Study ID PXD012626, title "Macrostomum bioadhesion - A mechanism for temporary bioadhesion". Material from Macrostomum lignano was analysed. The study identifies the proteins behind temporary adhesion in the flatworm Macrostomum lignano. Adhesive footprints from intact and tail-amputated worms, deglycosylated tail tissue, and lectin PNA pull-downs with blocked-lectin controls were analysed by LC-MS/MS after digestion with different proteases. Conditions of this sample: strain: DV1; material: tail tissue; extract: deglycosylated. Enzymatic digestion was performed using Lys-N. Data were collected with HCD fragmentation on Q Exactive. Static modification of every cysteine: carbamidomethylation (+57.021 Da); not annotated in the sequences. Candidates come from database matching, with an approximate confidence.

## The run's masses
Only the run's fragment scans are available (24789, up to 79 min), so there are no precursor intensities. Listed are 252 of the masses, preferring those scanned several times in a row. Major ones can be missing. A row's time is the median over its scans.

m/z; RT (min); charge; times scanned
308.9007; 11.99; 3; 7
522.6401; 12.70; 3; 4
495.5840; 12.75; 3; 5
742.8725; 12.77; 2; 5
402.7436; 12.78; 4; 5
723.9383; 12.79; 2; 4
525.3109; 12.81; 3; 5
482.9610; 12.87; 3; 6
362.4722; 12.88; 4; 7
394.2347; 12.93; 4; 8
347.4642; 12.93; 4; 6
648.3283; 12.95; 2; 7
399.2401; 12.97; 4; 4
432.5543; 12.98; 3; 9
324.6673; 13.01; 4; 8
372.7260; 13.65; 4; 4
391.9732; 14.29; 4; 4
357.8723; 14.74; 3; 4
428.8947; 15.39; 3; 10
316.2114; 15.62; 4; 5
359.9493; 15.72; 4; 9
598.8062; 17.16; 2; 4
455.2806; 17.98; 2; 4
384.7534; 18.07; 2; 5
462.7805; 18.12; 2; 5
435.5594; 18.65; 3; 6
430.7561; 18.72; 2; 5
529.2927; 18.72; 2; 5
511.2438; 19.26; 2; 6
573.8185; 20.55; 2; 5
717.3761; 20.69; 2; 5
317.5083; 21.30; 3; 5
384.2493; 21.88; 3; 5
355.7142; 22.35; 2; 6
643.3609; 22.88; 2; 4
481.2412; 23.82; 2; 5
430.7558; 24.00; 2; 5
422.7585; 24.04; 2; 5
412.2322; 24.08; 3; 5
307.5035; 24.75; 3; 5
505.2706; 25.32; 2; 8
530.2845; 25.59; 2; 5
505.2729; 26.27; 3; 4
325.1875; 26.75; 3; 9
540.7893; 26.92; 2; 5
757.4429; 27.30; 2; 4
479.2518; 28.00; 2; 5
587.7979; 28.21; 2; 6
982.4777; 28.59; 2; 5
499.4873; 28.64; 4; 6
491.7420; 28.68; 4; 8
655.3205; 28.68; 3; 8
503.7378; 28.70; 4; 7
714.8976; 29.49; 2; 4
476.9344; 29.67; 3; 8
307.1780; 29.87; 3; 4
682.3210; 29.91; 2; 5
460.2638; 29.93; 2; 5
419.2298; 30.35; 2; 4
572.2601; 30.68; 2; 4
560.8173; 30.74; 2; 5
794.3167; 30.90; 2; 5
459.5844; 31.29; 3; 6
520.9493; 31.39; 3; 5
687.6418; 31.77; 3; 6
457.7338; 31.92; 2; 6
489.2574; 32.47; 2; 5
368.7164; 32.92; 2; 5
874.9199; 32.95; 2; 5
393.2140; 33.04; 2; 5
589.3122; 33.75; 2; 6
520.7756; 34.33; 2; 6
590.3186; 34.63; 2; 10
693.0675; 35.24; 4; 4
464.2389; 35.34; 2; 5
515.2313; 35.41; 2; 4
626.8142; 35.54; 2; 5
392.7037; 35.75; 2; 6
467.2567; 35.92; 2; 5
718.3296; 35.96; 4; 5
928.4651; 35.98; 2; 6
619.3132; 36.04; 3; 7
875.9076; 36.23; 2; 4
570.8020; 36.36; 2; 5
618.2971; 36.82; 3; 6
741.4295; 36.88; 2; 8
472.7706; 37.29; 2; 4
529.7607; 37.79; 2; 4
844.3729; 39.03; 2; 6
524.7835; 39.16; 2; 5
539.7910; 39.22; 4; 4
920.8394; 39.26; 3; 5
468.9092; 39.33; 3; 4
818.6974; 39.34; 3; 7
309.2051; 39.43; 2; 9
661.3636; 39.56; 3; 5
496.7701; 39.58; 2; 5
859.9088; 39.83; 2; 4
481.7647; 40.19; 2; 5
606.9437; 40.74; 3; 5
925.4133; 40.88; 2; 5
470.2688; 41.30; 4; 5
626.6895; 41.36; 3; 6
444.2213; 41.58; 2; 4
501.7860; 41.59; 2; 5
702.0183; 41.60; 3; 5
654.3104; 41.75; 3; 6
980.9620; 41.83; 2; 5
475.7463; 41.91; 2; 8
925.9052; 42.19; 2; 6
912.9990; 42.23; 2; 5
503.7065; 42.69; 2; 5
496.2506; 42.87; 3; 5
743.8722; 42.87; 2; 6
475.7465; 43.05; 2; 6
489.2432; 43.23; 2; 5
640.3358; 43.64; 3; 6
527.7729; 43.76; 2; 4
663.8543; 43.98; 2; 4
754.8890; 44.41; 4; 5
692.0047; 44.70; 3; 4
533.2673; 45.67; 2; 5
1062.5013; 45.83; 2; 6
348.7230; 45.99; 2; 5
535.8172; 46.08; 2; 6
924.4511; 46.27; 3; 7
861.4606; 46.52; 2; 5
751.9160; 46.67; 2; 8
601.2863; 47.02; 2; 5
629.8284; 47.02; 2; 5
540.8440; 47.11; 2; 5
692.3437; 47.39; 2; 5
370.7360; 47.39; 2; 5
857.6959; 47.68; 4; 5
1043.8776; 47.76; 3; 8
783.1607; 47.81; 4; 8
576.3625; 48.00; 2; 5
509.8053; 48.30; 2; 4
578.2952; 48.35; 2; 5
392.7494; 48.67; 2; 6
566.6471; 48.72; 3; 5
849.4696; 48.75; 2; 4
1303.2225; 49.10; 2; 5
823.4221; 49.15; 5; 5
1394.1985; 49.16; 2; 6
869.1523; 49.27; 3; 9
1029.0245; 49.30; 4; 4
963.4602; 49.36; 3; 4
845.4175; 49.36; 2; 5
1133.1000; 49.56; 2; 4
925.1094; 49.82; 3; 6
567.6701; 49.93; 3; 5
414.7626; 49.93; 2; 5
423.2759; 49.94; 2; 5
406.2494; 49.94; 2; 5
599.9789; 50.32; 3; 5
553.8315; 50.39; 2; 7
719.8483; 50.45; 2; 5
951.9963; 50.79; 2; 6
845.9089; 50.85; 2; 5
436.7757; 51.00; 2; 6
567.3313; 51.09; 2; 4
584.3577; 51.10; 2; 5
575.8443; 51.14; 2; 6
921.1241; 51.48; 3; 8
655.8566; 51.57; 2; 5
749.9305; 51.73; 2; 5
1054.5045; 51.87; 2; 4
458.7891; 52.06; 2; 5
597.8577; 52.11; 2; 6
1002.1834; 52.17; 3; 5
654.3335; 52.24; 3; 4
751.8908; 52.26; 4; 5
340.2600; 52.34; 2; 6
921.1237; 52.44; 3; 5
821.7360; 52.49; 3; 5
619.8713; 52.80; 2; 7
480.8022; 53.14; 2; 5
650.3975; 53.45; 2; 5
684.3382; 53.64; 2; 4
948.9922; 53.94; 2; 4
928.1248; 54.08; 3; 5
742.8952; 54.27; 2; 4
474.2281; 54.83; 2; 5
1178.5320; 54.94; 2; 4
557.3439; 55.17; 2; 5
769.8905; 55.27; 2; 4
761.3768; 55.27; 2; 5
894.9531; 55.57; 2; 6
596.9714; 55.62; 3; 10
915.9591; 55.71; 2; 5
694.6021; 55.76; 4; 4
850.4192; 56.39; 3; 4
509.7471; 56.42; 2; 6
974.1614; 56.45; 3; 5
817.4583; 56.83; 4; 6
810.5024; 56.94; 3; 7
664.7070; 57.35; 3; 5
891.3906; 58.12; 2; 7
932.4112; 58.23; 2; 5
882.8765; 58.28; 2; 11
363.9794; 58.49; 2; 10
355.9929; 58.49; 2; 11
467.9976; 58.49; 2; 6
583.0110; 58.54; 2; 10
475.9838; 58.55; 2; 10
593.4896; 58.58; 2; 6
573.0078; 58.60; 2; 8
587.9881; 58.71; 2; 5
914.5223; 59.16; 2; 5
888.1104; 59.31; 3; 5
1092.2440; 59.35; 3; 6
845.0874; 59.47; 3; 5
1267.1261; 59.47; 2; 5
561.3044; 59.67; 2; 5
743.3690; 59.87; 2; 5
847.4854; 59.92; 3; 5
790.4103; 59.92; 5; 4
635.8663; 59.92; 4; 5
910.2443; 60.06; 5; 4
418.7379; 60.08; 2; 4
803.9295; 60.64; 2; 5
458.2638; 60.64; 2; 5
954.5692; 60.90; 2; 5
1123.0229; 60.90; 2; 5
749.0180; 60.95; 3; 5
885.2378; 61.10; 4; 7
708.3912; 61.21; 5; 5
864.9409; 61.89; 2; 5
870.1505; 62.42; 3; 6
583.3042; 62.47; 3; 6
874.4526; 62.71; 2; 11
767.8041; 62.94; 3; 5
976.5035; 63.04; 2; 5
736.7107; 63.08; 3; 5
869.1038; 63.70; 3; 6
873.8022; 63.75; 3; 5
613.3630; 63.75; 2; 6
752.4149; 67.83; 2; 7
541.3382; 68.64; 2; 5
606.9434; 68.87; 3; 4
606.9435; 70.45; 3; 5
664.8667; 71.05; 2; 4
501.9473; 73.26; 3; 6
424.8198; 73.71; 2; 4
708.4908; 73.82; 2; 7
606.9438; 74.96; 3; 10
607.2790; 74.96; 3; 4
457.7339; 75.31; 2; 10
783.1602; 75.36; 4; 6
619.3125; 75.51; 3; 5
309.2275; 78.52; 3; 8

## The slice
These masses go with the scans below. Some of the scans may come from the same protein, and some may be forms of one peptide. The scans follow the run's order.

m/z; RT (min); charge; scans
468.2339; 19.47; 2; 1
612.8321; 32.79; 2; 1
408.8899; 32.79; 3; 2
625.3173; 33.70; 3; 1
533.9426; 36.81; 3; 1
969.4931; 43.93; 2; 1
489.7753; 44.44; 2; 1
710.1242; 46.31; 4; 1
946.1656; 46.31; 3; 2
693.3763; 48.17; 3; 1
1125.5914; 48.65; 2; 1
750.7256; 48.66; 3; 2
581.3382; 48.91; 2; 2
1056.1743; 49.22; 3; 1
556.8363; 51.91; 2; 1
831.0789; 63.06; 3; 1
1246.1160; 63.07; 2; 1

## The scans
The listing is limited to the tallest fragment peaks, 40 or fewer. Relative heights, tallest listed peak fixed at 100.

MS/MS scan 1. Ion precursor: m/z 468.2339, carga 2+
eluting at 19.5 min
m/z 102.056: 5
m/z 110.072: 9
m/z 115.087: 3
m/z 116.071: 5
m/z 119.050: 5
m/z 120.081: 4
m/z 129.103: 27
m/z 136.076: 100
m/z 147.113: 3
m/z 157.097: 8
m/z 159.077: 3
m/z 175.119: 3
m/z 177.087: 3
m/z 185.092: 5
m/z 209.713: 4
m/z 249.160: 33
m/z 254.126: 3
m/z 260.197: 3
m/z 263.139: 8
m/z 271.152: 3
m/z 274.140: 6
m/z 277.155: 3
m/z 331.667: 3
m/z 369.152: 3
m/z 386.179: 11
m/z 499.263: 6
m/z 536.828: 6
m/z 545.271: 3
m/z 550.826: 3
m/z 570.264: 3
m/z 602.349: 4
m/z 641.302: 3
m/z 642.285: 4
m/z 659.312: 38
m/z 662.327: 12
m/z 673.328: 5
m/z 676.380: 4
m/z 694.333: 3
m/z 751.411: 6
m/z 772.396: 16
Suggested sequence: YLNRDPSA, 99%
Source protein: Uncharacterized protein (BOX15_Mlig006455g3, A0A267DDF3)
Assigned peaks:
136.08: immonium Y
659.31: y6
249.16: a2
772.40: y7
662.33: b5
386.18: int. NRD
157.10: int. PS-CO
274.14: y3
499.26: int. LNRD
185.09: int. PS
642.29: y6-NH3
277.16: b2
331.67: b5++
271.15: int. NR
641.30: y6-H2O
177.09: y2
545.27: y5
159.08: y2-H2O

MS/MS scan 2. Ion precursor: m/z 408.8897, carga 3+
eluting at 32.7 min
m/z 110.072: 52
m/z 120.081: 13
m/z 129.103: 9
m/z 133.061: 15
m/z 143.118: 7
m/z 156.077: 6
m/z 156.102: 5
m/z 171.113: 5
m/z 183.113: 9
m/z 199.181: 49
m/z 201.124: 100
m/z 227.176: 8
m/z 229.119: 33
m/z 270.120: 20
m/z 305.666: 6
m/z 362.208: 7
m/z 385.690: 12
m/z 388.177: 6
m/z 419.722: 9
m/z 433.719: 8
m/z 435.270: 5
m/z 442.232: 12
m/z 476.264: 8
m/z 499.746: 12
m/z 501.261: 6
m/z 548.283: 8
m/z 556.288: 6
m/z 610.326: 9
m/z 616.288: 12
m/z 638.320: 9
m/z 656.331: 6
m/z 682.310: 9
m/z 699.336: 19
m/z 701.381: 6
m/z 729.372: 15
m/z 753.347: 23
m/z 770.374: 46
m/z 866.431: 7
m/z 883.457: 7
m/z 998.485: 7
Suggested sequence: ILDIACRIHN, 99%
Source protein: Uncharacterized protein (BOX15_Mlig006455g3, A0A267DDF3)
Assigned peaks:
201.12: int. LD-CO
110.07: immonium H
199.18: a2
770.37: y6
229.12: int. LD
753.35: y6-NH3
270.12: y2
699.34: y5
133.06: y1
385.69: y6++
442.23: y7++
499.75: y8++
682.31: y5-NH3
227.18: b2
433.72: y7-NH3++
883.46: y7
866.43: y7-NH3
998.49: y8
501.26: int. IACR
556.29: y9++
388.18: int. ACR

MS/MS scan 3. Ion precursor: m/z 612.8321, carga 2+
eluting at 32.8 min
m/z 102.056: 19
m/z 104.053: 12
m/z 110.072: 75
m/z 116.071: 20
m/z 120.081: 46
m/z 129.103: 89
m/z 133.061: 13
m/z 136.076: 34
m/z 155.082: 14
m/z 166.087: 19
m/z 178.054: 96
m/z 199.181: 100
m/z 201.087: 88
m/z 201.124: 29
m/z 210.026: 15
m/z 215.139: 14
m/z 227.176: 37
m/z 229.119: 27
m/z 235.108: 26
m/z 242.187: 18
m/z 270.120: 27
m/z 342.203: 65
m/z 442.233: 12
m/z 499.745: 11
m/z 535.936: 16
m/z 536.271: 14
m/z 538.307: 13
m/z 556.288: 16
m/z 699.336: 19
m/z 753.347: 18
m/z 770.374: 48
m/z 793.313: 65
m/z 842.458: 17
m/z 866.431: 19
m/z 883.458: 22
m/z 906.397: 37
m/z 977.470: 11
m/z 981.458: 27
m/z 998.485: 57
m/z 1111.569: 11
Same neutral mass as scan 2, in a different charge state and at about the same time. Shared peaks include scan 2's y2, y5, y6, y7, y7++, y8, y8++ and y9++.
Suggested sequence: ILDIACRIHN, 99%
Source protein: Uncharacterized protein (BOX15_Mlig006455g3, A0A267DDF3)
Assigned peaks:
199.18: a2
110.07: immonium H
342.20: b3
998.49: y8
770.37: y6
227.18: b2
201.12: int. LD-CO
981.46: y8-NH3
270.12: y2
229.12: int. LD
883.46: y7
699.34: y5
866.43: y7-NH3
753.35: y6-NH3
842.46: b7
556.29: y9++
133.06: y1
442.23: y7++
1111.57: y9
499.75: y8++

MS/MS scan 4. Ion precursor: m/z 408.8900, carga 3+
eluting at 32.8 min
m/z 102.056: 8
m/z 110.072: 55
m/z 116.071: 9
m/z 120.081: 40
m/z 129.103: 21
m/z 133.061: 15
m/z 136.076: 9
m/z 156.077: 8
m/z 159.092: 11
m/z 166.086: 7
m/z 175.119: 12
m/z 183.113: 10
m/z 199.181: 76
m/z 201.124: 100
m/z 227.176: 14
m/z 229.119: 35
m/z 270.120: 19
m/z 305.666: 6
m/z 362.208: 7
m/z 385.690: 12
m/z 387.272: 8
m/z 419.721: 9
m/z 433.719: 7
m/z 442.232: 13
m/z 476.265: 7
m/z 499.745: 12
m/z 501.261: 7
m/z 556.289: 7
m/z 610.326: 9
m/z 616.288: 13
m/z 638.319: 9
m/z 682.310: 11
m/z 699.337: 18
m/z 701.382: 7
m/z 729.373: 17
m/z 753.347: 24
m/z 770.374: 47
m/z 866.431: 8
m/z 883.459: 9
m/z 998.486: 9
Same precursor as scan 2 and at about the same time. Shared peaks include scan 2's y5, y6, y6++, y7, y7++, y8, y8++ and y9++.
Suggested sequence: ILDIACRIHN, 99%
Source protein: Uncharacterized protein (BOX15_Mlig006455g3, A0A267DDF3)
Assigned peaks:
201.12: int. LD-CO
199.18: a2
110.07: immonium H
770.37: y6
229.12: int. LD
753.35: y6-NH3
270.12: y2
699.34: y5
133.06: y1
227.18: b2
442.23: y7++
499.75: y8++
385.69: y6++
682.31: y5-NH3
998.49: y8
883.46: y7
866.43: y7-NH3
501.26: int. IACR
556.29: y9++
433.72: y7-NH3++

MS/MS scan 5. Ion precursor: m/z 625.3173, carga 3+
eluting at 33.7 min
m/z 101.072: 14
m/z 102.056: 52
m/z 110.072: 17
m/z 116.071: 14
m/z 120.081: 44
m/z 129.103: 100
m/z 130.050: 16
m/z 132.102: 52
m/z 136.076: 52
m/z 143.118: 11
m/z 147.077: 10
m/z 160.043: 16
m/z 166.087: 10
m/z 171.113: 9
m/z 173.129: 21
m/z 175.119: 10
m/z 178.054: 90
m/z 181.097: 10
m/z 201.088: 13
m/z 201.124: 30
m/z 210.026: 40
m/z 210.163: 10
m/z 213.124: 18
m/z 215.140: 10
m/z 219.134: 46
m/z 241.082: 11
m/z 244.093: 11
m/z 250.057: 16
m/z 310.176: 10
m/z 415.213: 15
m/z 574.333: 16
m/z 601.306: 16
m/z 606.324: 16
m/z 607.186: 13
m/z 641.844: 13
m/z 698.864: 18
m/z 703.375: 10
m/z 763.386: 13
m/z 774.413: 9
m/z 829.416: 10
Suggested sequence: KLENELRDVNANEESL via the M+1 peak, 90%
Source protein: V-type proton ATPase subunit a (A0A1I8J7I2)
Assigned peaks:
102.06: immonium E
132.10: y1
219.13: y2
201.12: y2-H2O
698.86: b12++
606.32: b10++
641.84: b11++
763.39: b13++

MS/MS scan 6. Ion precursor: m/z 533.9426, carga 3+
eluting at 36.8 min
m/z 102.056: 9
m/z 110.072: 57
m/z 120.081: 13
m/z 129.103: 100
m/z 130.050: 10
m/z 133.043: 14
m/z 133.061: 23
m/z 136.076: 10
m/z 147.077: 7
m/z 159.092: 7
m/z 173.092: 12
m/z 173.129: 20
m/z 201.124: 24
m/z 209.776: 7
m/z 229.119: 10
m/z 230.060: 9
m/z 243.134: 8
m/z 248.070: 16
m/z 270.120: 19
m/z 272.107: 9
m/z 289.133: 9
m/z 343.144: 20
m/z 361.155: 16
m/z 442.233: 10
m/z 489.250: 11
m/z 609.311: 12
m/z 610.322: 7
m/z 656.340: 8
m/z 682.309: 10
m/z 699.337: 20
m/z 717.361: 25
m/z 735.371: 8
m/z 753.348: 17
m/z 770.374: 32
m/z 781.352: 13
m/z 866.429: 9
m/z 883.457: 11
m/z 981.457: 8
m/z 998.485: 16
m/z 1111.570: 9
Compared with scan 3, this peptide measures about 375.16 Da heavier. Recurring here: scan 3's y1, y2, y5, y6, y7, y7++, y8 and y9. Moved by the same mass: that scan's b3 to 717.36 (b6 here).
Suggested sequence: KCSILDIACRIHN, 99%
Source protein: Uncharacterized protein (BOX15_Mlig006455g3, A0A267DDF3)
Assigned peaks:
110.07: immonium H
770.37: y6
717.36: b6
201.12: int. SI
133.06: y1
173.13: int. SI-CO
343.14: int. CSI-H2O
699.34: y5
270.12: y2
753.35: y6-NH3
248.07: int. CS
998.49: y8
361.16: int. CSI
133.04: immonium C(cam)
609.31: b10++
489.25: b4
883.46: y7
229.12: int. LD
442.23: y7++
682.31: y5-NH3
272.11: b2-NH3
1111.57: y9
289.13: b2
866.43: y7-NH3
230.06: int. CS-H2O
656.34: y11++
981.46: y8-NH3

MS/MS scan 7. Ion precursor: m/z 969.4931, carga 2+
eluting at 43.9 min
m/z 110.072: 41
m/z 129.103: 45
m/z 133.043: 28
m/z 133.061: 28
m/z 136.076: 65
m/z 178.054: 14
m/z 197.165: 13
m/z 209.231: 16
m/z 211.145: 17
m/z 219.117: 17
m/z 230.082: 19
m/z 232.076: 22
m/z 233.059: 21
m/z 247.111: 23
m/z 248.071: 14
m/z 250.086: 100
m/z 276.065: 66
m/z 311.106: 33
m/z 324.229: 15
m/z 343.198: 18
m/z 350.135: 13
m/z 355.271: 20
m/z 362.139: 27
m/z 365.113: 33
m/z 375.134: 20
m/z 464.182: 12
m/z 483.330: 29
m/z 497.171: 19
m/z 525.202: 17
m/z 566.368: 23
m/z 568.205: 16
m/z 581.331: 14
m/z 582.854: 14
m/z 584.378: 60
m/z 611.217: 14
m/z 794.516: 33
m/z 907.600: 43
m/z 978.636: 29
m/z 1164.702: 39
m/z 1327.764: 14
Suggested sequence: KLIGATPIIAGEYM(ox)VDCA, 99%
Source protein: Uncharacterized protein (BOX15_Mlig006455g3, A0A267DDF3)
Assigned peaks:
250.09: y2
276.07: int. DC
136.08: immonium Y
584.38: b6
907.60: b9
1164.70: b12
365.11: y3
794.52: b8
311.11: int. YM(ox)
483.33: b5
978.64: b10
133.04: immonium C(cam)
362.14: int. M(ox)VD
247.11: int. M(ox)V
566.37: b6-H2O
232.08: y2-H2O
355.27: b3
375.13: int. VDC
497.17: int. GEYM(ox)
343.20: int. IGAT
211.15: int. PI
219.12: int. M(ox)V-CO
525.20: int. YM(ox)VD
324.23: int. PII
582.85: b12++
1327.76: b13
611.22: y5
248.07: int. DC-CO
581.33: int. PIIAGE
350.14: int. GEY
464.18: y4

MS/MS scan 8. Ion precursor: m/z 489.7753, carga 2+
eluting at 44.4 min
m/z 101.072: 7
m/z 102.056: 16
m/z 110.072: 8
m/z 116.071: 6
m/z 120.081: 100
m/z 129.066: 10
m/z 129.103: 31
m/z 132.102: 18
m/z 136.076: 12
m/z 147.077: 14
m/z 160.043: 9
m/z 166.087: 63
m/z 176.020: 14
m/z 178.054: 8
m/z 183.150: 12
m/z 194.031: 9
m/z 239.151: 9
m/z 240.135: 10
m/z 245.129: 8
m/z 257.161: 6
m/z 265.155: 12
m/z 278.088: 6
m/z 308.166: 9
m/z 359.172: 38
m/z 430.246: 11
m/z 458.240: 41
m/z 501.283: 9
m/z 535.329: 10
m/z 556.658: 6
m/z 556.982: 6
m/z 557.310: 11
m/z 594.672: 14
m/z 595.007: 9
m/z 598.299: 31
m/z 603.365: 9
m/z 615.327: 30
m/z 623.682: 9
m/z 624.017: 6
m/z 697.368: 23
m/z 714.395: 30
Suggested sequence: KQPFNVVF, 99%
Source protein: Uncharacterized protein (BOX15_Mlig006455g3, A0A267DDF3)
Assigned peaks:
120.08: immonium F
166.09: y1
458.24: int. PFNV
359.17: int. PFN
598.30: b5-NH3
714.40: b6
615.33: b5
697.37: b6-NH3
265.16: y2
557.31: int. PFNVV
240.14: b2-NH3
239.15: b2-H2O
501.28: b4
308.17: b5++
245.13: int. PF
101.07: immonium Q
257.16: b2

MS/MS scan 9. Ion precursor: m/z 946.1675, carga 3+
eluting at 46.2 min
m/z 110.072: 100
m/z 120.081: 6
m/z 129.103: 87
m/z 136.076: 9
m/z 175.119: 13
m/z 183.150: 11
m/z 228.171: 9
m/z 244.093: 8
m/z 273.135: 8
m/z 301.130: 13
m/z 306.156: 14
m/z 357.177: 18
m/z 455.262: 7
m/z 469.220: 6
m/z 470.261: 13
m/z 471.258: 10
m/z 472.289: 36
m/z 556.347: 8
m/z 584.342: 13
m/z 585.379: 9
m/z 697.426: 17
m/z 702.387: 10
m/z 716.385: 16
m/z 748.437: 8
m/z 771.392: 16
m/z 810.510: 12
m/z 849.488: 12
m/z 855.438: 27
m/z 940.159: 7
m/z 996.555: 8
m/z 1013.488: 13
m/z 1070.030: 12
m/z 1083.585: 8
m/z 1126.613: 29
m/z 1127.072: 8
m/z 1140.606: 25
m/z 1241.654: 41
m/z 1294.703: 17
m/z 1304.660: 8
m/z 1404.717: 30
Suggested sequence: KVGGELILGGSDPAHYTGSFTYLPVTR via the M+1 peak, 99%
Source protein: Uncharacterized protein (BOX15_Mlig006455g3, A0A267DDF3)
Assigned peaks:
110.07: immonium H
1241.65: y11
472.29: y4
1404.72: y12
1126.61: b12
855.44: y15++
1140.61: y10
357.18: int. GGEL
1294.70: b14
697.43: b7
716.39: b15++
771.39: y13++
306.16: int. PAH
584.34: b6
175.12: y1
1013.49: y19++
301.13: int. HY
1070.03: y20++
810.51: b8
849.49: y7
471.26: b5
136.08: immonium Y
228.17: b2
996.56: y8
244.09: int. GGE
1083.59: y9
748.44: y6
1304.66: y25++
273.14: int. HY-CO
556.35: a6
455.26: y4-NH3
940.16: parent-NH3+++
469.22: int. PAHY
120.08: immonium F

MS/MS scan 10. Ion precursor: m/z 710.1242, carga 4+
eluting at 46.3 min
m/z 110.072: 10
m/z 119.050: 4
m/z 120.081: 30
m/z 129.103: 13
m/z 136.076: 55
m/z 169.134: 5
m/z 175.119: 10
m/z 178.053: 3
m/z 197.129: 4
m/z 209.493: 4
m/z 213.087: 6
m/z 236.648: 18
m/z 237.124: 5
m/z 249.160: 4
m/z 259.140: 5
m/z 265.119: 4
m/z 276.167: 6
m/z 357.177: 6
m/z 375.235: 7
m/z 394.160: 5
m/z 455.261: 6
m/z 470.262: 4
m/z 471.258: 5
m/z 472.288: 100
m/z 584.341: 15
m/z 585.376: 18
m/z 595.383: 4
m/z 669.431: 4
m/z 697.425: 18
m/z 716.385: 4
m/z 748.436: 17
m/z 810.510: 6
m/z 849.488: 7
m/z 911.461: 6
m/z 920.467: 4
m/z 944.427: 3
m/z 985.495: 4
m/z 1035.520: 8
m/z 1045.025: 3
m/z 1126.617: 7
Suggested sequence: KVGGELILGGSDPAHYTGSFTYLPVTR via the M+2 peak, 99%
Source protein: Uncharacterized protein (BOX15_Mlig006455g3, A0A267DDF3)
Assigned peaks:
472.29: y4
136.08: immonium Y
120.08: immonium F
585.38: y5
236.65: y4++
697.43: b7
748.44: y6
584.34: b6
110.07: immonium H
175.12: y1
1035.52: b21-H2O++
849.49: y7
375.24: y3
1126.62: b12
911.46: b19-H2O++
213.09: int. DP
455.26: y4-NH3
357.18: int. GGEL
810.51: b8
276.17: y2
237.12: int. YT-CO
259.14: y2-NH3
169.13: int. PV-CO
471.26: b5
920.47: b19++
197.13: int. PV
716.39: b15++
985.50: b20-NH3++
265.12: int. YT
669.43: a7

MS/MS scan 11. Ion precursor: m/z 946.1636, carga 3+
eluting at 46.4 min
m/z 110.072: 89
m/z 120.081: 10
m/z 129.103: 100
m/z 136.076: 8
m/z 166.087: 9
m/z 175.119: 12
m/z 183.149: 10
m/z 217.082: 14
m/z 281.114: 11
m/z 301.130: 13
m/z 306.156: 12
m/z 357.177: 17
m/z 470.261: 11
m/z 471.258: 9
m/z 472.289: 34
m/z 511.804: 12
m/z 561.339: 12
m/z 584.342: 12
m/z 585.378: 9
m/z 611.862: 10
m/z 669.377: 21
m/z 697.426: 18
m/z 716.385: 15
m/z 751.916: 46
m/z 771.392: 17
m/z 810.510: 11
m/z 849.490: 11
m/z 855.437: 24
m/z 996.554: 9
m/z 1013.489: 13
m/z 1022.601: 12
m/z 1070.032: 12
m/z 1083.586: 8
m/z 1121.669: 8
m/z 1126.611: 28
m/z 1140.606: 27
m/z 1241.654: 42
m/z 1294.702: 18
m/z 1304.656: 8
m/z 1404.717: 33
Suggested sequence: KVGGELILGGSDPAHYTGSFTYLPVTR via the M+1 peak, 99%
Source protein: Uncharacterized protein (BOX15_Mlig006455g3, A0A267DDF3)
Assigned peaks:
110.07: immonium H
1241.65: y11
472.29: y4
1404.72: y12
1126.61: b12
1140.61: y10
855.44: y15++
697.43: b7
1294.70: b14
357.18: int. GGEL
771.39: y13++
716.39: b15++
301.13: int. HY
1013.49: y19++
306.16: int. PAH
584.34: b6
1070.03: y20++
175.12: y1
810.51: b8
849.49: y7
120.08: immonium F
585.38: y5
471.26: b5
996.55: y8
1304.66: y25++
1083.59: y9
136.08: immonium Y

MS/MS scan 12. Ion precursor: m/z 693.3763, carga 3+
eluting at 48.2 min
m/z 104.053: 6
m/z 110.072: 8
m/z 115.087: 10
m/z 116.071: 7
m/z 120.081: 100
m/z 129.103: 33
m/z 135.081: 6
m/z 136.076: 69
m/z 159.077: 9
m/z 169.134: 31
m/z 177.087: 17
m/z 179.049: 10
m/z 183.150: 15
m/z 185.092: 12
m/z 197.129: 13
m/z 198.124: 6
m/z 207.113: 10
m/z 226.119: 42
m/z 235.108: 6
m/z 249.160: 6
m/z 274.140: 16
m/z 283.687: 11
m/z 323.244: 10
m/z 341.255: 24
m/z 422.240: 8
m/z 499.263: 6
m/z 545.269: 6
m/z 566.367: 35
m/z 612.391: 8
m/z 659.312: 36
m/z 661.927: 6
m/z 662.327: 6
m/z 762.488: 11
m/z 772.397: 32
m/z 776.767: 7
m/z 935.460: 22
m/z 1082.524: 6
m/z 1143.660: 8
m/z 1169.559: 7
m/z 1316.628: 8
Relative to scan 1, the neutral mass is about 1142.65 Da heavier. Shared peaks include that scan's y2, y3, y5, y6 and y7.
Suggested sequence: KLVPQPVFSFYLNRDPSA, 99%
Source protein: Uncharacterized protein (BOX15_Mlig006455g3, A0A267DDF3)
Assigned peaks:
120.08: immonium F
136.08: immonium Y
226.12: int. PQ
659.31: y6
566.37: b5
772.40: y7
169.13: int. VP-CO
341.26: b3
935.46: y8
177.09: y2
274.14: y3
197.13: int. VP
185.09: int. PS
762.49: b7
283.69: b5++
207.11: int. FS-CO
323.24: b3-H2O
159.08: y2-H2O
1316.63: y11
422.24: int. VPQP
1143.66: b10
1169.56: y10
1082.52: y9
235.11: int. FS
545.27: y5
499.26: int. LNRD
198.12: int. PQ-CO

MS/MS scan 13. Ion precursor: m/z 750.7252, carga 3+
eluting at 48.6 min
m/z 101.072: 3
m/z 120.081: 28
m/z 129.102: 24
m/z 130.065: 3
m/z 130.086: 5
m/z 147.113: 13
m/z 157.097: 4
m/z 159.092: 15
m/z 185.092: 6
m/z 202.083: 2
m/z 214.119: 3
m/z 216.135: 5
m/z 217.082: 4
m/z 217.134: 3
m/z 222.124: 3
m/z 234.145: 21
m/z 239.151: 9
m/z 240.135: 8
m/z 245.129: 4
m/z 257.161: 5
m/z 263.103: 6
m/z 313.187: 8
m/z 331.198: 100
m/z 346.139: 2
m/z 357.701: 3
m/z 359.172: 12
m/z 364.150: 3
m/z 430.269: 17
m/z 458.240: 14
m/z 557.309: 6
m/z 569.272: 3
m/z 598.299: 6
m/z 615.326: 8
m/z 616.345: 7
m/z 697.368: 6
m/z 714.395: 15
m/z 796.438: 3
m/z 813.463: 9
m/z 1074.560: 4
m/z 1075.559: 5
Against scan 8, the neutral mass is about 1271.62 Da heavier. Recurring here: scan 8's b2, b5 and b6.
Suggested sequence: KQPFNVVFDTGSSNLWVPSK, 99%
Source protein: Uncharacterized protein (BOX15_Mlig006455g3, A0A267DDF3)
Assigned peaks:
331.20: y3
120.08: b2-H2O++
129.10: y1-H2O
234.15: y2
430.27: y4
714.40: b6
159.09: immonium W
458.24: int. PFNV
147.11: y1
359.17: int. PFN
813.46: b7
239.15: b2-H2O
313.19: y3-H2O
240.14: b2-NH3
615.33: b5
616.35: y5
697.37: b6-NH3
557.31: int. PFNVV
185.09: int. PS
263.10: int. FD
598.30: b5-NH3
257.16: b2
130.09: y1-NH3
216.14: y2-H2O
1075.56: b9
217.08: int. DT
245.13: int. PF
1074.56: y10
157.10: y3-H2O++
217.13: int. PF-CO
101.07: immonium Q
357.70: b6++
796.44: b7-NH3
214.12: int. NV
364.15: int. FDT
202.08: int. SN
346.14: int. FDT-H2O

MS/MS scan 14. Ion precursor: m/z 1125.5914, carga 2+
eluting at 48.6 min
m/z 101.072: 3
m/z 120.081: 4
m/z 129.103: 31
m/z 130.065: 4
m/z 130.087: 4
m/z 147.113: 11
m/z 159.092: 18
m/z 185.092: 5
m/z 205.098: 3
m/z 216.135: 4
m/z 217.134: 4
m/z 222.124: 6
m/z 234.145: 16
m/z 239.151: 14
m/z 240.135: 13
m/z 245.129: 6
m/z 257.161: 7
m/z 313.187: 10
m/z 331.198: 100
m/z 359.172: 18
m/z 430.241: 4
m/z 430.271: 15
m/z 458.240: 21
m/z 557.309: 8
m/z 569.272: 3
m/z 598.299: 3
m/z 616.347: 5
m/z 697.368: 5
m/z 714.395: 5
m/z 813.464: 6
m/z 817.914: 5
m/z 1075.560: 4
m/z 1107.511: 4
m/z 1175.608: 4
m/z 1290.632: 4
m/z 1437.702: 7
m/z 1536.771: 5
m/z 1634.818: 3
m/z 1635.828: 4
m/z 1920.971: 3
The same neutral mass as scan 13, at another charge and at about the same time. The peaks in common include scan 13's b6, b7, b9, y1, y2, y3, y4 and y5.
Suggested sequence: KQPFNVVFDTGSSNLWVPSK, 90%
Source protein: Uncharacterized protein (BOX15_Mlig006455g3, A0A267DDF3)
Assigned peaks:
331.20: y3
129.10: y1-H2O
458.24: int. PFNV
159.09: immonium W
359.17: int. PFN
234.15: y2
430.27: y4
239.15: b2-H2O
240.14: b2-NH3
147.11: y1
313.19: y3-H2O
557.31: int. PFNVV
257.16: b2
1437.70: y13
245.13: int. PF
813.46: b7
185.09: int. PS
1536.77: y14
616.35: y5
714.40: b6
817.91: b15++
697.37: b6-NH3
217.13: int. PF-CO
120.08: immonium F
1075.56: b9
1175.61: y11
1635.83: y15
216.14: y2-H2O
130.09: y1-NH3
1290.63: y12
598.30: b5-NH3
101.07: immonium Q
1634.82: b15

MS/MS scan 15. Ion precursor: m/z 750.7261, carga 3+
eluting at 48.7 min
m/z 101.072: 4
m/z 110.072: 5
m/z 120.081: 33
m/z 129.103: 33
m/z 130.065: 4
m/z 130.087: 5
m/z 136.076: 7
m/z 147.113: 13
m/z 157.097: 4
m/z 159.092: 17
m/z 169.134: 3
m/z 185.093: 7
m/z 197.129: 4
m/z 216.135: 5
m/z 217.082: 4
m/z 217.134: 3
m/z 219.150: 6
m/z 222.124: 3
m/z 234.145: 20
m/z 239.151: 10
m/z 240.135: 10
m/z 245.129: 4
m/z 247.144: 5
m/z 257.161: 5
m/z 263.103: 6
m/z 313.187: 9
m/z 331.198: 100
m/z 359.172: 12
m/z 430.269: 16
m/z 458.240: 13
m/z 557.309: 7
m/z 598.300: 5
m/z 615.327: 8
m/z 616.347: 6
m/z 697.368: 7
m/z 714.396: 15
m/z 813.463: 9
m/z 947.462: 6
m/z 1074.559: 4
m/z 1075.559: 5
Same precursor as scan 13 and at about the same time. Shared peaks include scan 13's b7, b9, y1, y2, y3, y4, y5 and y10.
Suggested sequence: KQPFNVVFDTGSSNLWVPSK, 99%
Source protein: Uncharacterized protein (BOX15_Mlig006455g3, A0A267DDF3)
Assigned peaks:
331.20: y3
129.10: y1-H2O
120.08: immonium F
234.15: y2
159.09: immonium W
430.27: y4
714.40: b6
458.24: int. PFNV
147.11: y1
359.17: int. PFN
240.14: b2-NH3
239.15: b2-H2O
813.46: b7
313.19: y3-H2O
615.33: b5
697.37: b6-NH3
557.31: int. PFNVV
185.09: int. PS
616.35: y5
219.15: int. VF-CO
263.10: int. FD
1075.56: b9
598.30: b5-NH3
216.14: y2-H2O
257.16: b2
247.14: int. VF
130.09: y1-NH3
101.07: immonium Q
197.13: int. VP
217.08: int. DT
157.10: y3-H2O++
1074.56: y10
245.13: int. PF
169.13: int. VP-CO
217.13: int. PF-CO

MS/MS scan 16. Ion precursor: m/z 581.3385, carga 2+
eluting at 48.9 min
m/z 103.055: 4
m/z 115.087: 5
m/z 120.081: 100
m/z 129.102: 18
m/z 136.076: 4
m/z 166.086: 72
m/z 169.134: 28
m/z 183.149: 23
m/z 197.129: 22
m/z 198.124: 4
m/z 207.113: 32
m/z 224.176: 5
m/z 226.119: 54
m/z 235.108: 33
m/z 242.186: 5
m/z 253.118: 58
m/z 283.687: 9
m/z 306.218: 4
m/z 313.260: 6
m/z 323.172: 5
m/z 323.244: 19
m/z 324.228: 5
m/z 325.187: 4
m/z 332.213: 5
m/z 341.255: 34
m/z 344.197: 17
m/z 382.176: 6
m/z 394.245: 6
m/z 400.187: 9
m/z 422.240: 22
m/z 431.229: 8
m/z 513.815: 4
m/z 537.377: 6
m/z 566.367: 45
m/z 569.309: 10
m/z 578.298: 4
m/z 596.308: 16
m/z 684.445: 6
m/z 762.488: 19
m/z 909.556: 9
Against scan 12, this peptide measures about 916.44 Da lighter. Recurring here: that scan's b3, b5, b5++ and b7. Moved by the same mass: that scan's y10 to 253.12 (y2 here), y11 to 400.19 (y3 here).
Suggested sequence: KLVPQPVFSF, 99%
Source protein: Uncharacterized protein (BOX15_Mlig006455g3, A0A267DDF3)
Assigned peaks:
120.08: immonium F
166.09: y1
253.12: y2
226.12: int. PQ
566.37: b5
341.26: b3
235.11: y2-H2O
169.13: int. VP-CO
422.24: int. VPQP
197.13: int. VP
323.24: b3-H2O
762.49: b7
344.20: int. PVF
596.31: y5
569.31: int. PQPVF
283.69: b5++
909.56: b8
400.19: y3
431.23: int. PVFS
313.26: a3
382.18: y3-H2O
332.21: b6++
224.18: b2-H2O
324.23: b3-NH3
323.17: int. PQP
242.19: b2
198.12: int. PQ-CO
325.19: int. VPQ
578.30: y5-H2O

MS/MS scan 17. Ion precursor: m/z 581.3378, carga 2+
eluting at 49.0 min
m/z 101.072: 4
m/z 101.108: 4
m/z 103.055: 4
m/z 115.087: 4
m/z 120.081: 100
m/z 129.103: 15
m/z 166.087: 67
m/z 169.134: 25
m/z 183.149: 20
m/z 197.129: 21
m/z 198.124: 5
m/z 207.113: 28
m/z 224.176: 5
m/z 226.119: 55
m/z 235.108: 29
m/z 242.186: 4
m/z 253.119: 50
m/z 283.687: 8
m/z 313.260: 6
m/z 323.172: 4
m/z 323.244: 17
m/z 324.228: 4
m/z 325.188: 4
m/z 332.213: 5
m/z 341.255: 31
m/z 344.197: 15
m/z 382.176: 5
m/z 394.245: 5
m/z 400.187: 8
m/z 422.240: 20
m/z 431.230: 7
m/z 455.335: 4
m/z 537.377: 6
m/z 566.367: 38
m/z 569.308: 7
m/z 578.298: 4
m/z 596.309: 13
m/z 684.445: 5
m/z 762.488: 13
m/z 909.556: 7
Same precursor as scan 16 and at about the same time. The peaks in common include scan 16's b5++, b6++, b7, b8, y1, y2, y3 and y5.
Suggested sequence: KLVPQPVFSF, 99%
Source protein: Uncharacterized protein (BOX15_Mlig006455g3, A0A267DDF3)
Assigned peaks:
120.08: immonium F
166.09: y1
226.12: int. PQ
253.12: y2
566.37: b5
341.26: b3
235.11: y2-H2O
169.13: int. VP-CO
197.13: int. VP
422.24: int. VPQP
323.24: b3-H2O
344.20: int. PVF
596.31: y5
762.49: b7
283.69: b5++
400.19: y3
431.23: int. PVFS
569.31: int. PQPVF
909.56: b8
313.26: a3
224.18: b2-H2O
382.18: y3-H2O
332.21: b6++
198.12: int. PQ-CO
323.17: int. PQP
101.11: a1
325.19: int. VPQ
324.23: b3-NH3
578.30: y5-H2O
101.07: immonium Q
242.19: b2

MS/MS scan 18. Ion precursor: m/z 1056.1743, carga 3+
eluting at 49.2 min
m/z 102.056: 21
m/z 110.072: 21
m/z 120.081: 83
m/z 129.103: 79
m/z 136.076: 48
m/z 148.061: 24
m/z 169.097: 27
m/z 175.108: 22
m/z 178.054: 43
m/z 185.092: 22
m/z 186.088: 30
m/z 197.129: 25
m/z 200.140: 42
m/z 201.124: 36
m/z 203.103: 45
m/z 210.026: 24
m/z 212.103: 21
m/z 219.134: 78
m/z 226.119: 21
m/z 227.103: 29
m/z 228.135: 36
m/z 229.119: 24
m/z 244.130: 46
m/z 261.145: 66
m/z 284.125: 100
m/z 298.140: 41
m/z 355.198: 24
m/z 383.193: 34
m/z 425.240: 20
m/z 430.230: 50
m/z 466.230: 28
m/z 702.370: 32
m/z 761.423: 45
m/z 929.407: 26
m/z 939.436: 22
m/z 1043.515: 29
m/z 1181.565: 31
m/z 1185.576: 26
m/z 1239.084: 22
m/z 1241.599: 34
Suggested sequence: KDSVPVLDTGDNPEAPNPREMVDLEAN(deam)LE via the M+1 peak, 60% / KDSVPVLDTGDNPEAPNPREMVDLEANLE via the M+2 peak, 30%
The extra dalton could be deamidation or an isotope peak.
Source protein: V-type proton ATPase subunit a (A0A1I8J7I2)
Assigned peaks, taking the likeliest candidate:
261.15: y2
430.23: b4
244.13: b2
298.14: int. PEA
1241.60: b12
1181.57: b22++
227.10: b2-NH3
148.06: y1
1239.08: b23++
102.06: immonium E
226.12: b2-H2O
425.24: int. PVLD

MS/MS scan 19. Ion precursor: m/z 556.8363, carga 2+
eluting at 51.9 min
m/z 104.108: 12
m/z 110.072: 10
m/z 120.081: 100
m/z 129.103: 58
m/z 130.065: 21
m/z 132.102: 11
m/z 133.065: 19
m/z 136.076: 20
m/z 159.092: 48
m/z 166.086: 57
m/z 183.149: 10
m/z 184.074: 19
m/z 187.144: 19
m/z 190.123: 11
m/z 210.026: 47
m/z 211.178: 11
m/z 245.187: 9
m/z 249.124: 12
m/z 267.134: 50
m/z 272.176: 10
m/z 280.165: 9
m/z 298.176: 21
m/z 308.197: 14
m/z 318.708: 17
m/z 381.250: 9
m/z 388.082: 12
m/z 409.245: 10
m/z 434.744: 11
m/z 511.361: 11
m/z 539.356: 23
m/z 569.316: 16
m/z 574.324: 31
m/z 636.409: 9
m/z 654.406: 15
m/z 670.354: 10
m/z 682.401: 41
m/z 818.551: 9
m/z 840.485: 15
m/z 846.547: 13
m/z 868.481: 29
Suggested sequence: KIPSLPPITF, 80%
Source protein: Uncharacterized protein (BOX15_Mlig006455g3, A0A267DDF3), if the peptide is right
Assigned peaks:
120.08: immonium F
166.09: y1
267.13: y2
574.32: y5
539.36: b5
298.18: int. IPS
318.71: b6++
308.20: int. LPP
846.55: b8
249.12: y2-H2O
511.36: a5
409.25: b4-NH3
280.17: int. IPS-H2O
818.55: a8
636.41: b6

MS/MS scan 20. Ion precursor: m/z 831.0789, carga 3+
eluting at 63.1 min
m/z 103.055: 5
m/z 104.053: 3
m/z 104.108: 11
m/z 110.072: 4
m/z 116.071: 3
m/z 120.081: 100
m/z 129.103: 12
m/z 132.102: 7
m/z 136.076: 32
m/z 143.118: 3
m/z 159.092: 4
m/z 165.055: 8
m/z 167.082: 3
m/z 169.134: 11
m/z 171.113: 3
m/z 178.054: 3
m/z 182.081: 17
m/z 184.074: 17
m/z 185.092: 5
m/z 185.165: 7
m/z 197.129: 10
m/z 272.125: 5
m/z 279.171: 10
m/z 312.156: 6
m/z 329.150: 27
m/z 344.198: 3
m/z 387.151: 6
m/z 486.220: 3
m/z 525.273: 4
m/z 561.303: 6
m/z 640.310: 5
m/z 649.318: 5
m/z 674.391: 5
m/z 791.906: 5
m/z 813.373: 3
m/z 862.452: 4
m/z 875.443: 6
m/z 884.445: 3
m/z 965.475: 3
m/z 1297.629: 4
Suggested sequence: KFDGILGMGYNTIAVDGVDPVFY, 90%
Source protein: Uncharacterized protein (BOX15_Mlig006455g3, A0A267DDF3)
Assigned peaks:
120.08: immonium F
136.08: immonium Y
329.15: y2
182.08: y1
169.13: int. PV-CO
197.13: int. PV
387.15: int. DGVD
561.30: b5
312.16: int. VDP
649.32: b12++
272.13: int. VDG
674.39: b6
525.27: y4
1297.63: b12
862.45: b8
104.05: immonium M
143.12: int. GI-CO
171.11: int. GI
344.20: int. PVF

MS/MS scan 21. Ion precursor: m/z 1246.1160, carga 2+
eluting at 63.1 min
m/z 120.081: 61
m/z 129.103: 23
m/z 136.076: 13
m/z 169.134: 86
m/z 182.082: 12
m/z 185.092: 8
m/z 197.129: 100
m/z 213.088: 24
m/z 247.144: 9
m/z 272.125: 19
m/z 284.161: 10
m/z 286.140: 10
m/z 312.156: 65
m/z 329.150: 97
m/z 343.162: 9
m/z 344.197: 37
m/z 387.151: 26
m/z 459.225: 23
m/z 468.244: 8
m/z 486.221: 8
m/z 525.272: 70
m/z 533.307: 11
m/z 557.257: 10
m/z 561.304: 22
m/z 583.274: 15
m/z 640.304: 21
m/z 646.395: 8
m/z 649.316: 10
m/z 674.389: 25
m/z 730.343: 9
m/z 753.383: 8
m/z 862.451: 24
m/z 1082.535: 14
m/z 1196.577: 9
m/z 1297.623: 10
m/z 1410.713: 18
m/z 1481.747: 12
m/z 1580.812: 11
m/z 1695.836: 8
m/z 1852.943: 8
The same neutral mass as scan 20, at another charge and at about the same time. The peaks in common include scan 20's b5, b6, b8, b12, b12++, y1, y2 and y4.
Suggested sequence: KFDGILGMGYNTIAVDGVDPVFY, 99%
Source protein: Uncharacterized protein (BOX15_Mlig006455g3, A0A267DDF3)
Assigned peaks:
197.13: int. PV
329.15: y2
169.13: int. PV-CO
525.27: y4
312.16: int. VDP
120.08: immonium F
344.20: int. PVF
387.15: int. DGVD
674.39: b6
213.09: int. DP
862.45: b8
459.23: int. DPVF
561.30: b5
640.30: y5
272.13: int. VDG
1410.71: b13
1082.54: b10
136.08: immonium Y
1481.75: b14
182.08: y1
1580.81: b15
533.31: a5
286.14: int. DGI
1297.62: b12
649.32: b12++
247.14: int. VF
343.16: int. AVDG
1196.58: b11
185.09: int. DP-CO
646.40: a6
1695.84: b16

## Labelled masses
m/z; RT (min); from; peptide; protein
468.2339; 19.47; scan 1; YLNRDPSA; Uncharacterized protein (A0A267DDF3)
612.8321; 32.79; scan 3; ILDIACRIHN; Uncharacterized protein (A0A267DDF3)
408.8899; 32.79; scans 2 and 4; ILDIACRIHN; Uncharacterized protein (A0A267DDF3)
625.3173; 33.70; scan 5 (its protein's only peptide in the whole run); KLENELRDVNANEESL via the M+1 peak; V-type proton ATPase subunit a (A0A1I8J7I2) (rests on one peptide)
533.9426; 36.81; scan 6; KCSILDIACRIHN; Uncharacterized protein (A0A267DDF3)
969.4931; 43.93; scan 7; KLIGATPIIAGEYM(ox)VDCA; Uncharacterized protein (A0A267DDF3)
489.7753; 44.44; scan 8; KQPFNVVF; Uncharacterized protein (A0A267DDF3)
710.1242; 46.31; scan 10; KVGGELILGGSDPAHYTGSFTYLPVTR via the M+2 peak; Uncharacterized protein (A0A267DDF3)
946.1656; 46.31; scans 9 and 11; KVGGELILGGSDPAHYTGSFTYLPVTR via the M+1 peak; Uncharacterized protein (A0A267DDF3)
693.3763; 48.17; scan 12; KLVPQPVFSFYLNRDPSA; Uncharacterized protein (A0A267DDF3)
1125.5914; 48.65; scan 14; KQPFNVVFDTGSSNLWVPSK; Uncharacterized protein (A0A267DDF3)
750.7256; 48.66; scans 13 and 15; KQPFNVVFDTGSSNLWVPSK; Uncharacterized protein (A0A267DDF3)
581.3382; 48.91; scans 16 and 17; KLVPQPVFSF; Uncharacterized protein (A0A267DDF3)
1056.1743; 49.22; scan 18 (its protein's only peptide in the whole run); KDSVPVLDTGDNPEAPNPREMVDLEAN(deam)LE via the M+1 peak (uncertain); V-type proton ATPase subunit a (A0A1I8J7I2) (rests on one peptide)
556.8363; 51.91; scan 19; KIPSLPPITF (uncertain); Uncharacterized protein (A0A267DDF3), if the peptide is right
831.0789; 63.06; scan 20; KFDGILGMGYNTIAVDGVDPVFY; Uncharacterized protein (A0A267DDF3)
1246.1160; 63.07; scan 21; KFDGILGMGYNTIAVDGVDPVFY; Uncharacterized protein (A0A267DDF3)

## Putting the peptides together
- Scans 1, 2, 3, 4, 6, 7, 8, 9, 10, 11, 12, 13, 14, 15, 16, 17, 20 and 21: 10 peptides of Uncharacterized protein (BOX15_Mlig006455g3, A0A267DDF3). These scans cover residues 83-115, 177-199, 205-249 and 296-313 of its 421 residues. Scan 19 may belong here too.
- Scans 5 and 18: 2 peptides of V-type proton ATPase subunit a (A0A1I8J7I2). These scans cover residues 74-118 of its 885 residues.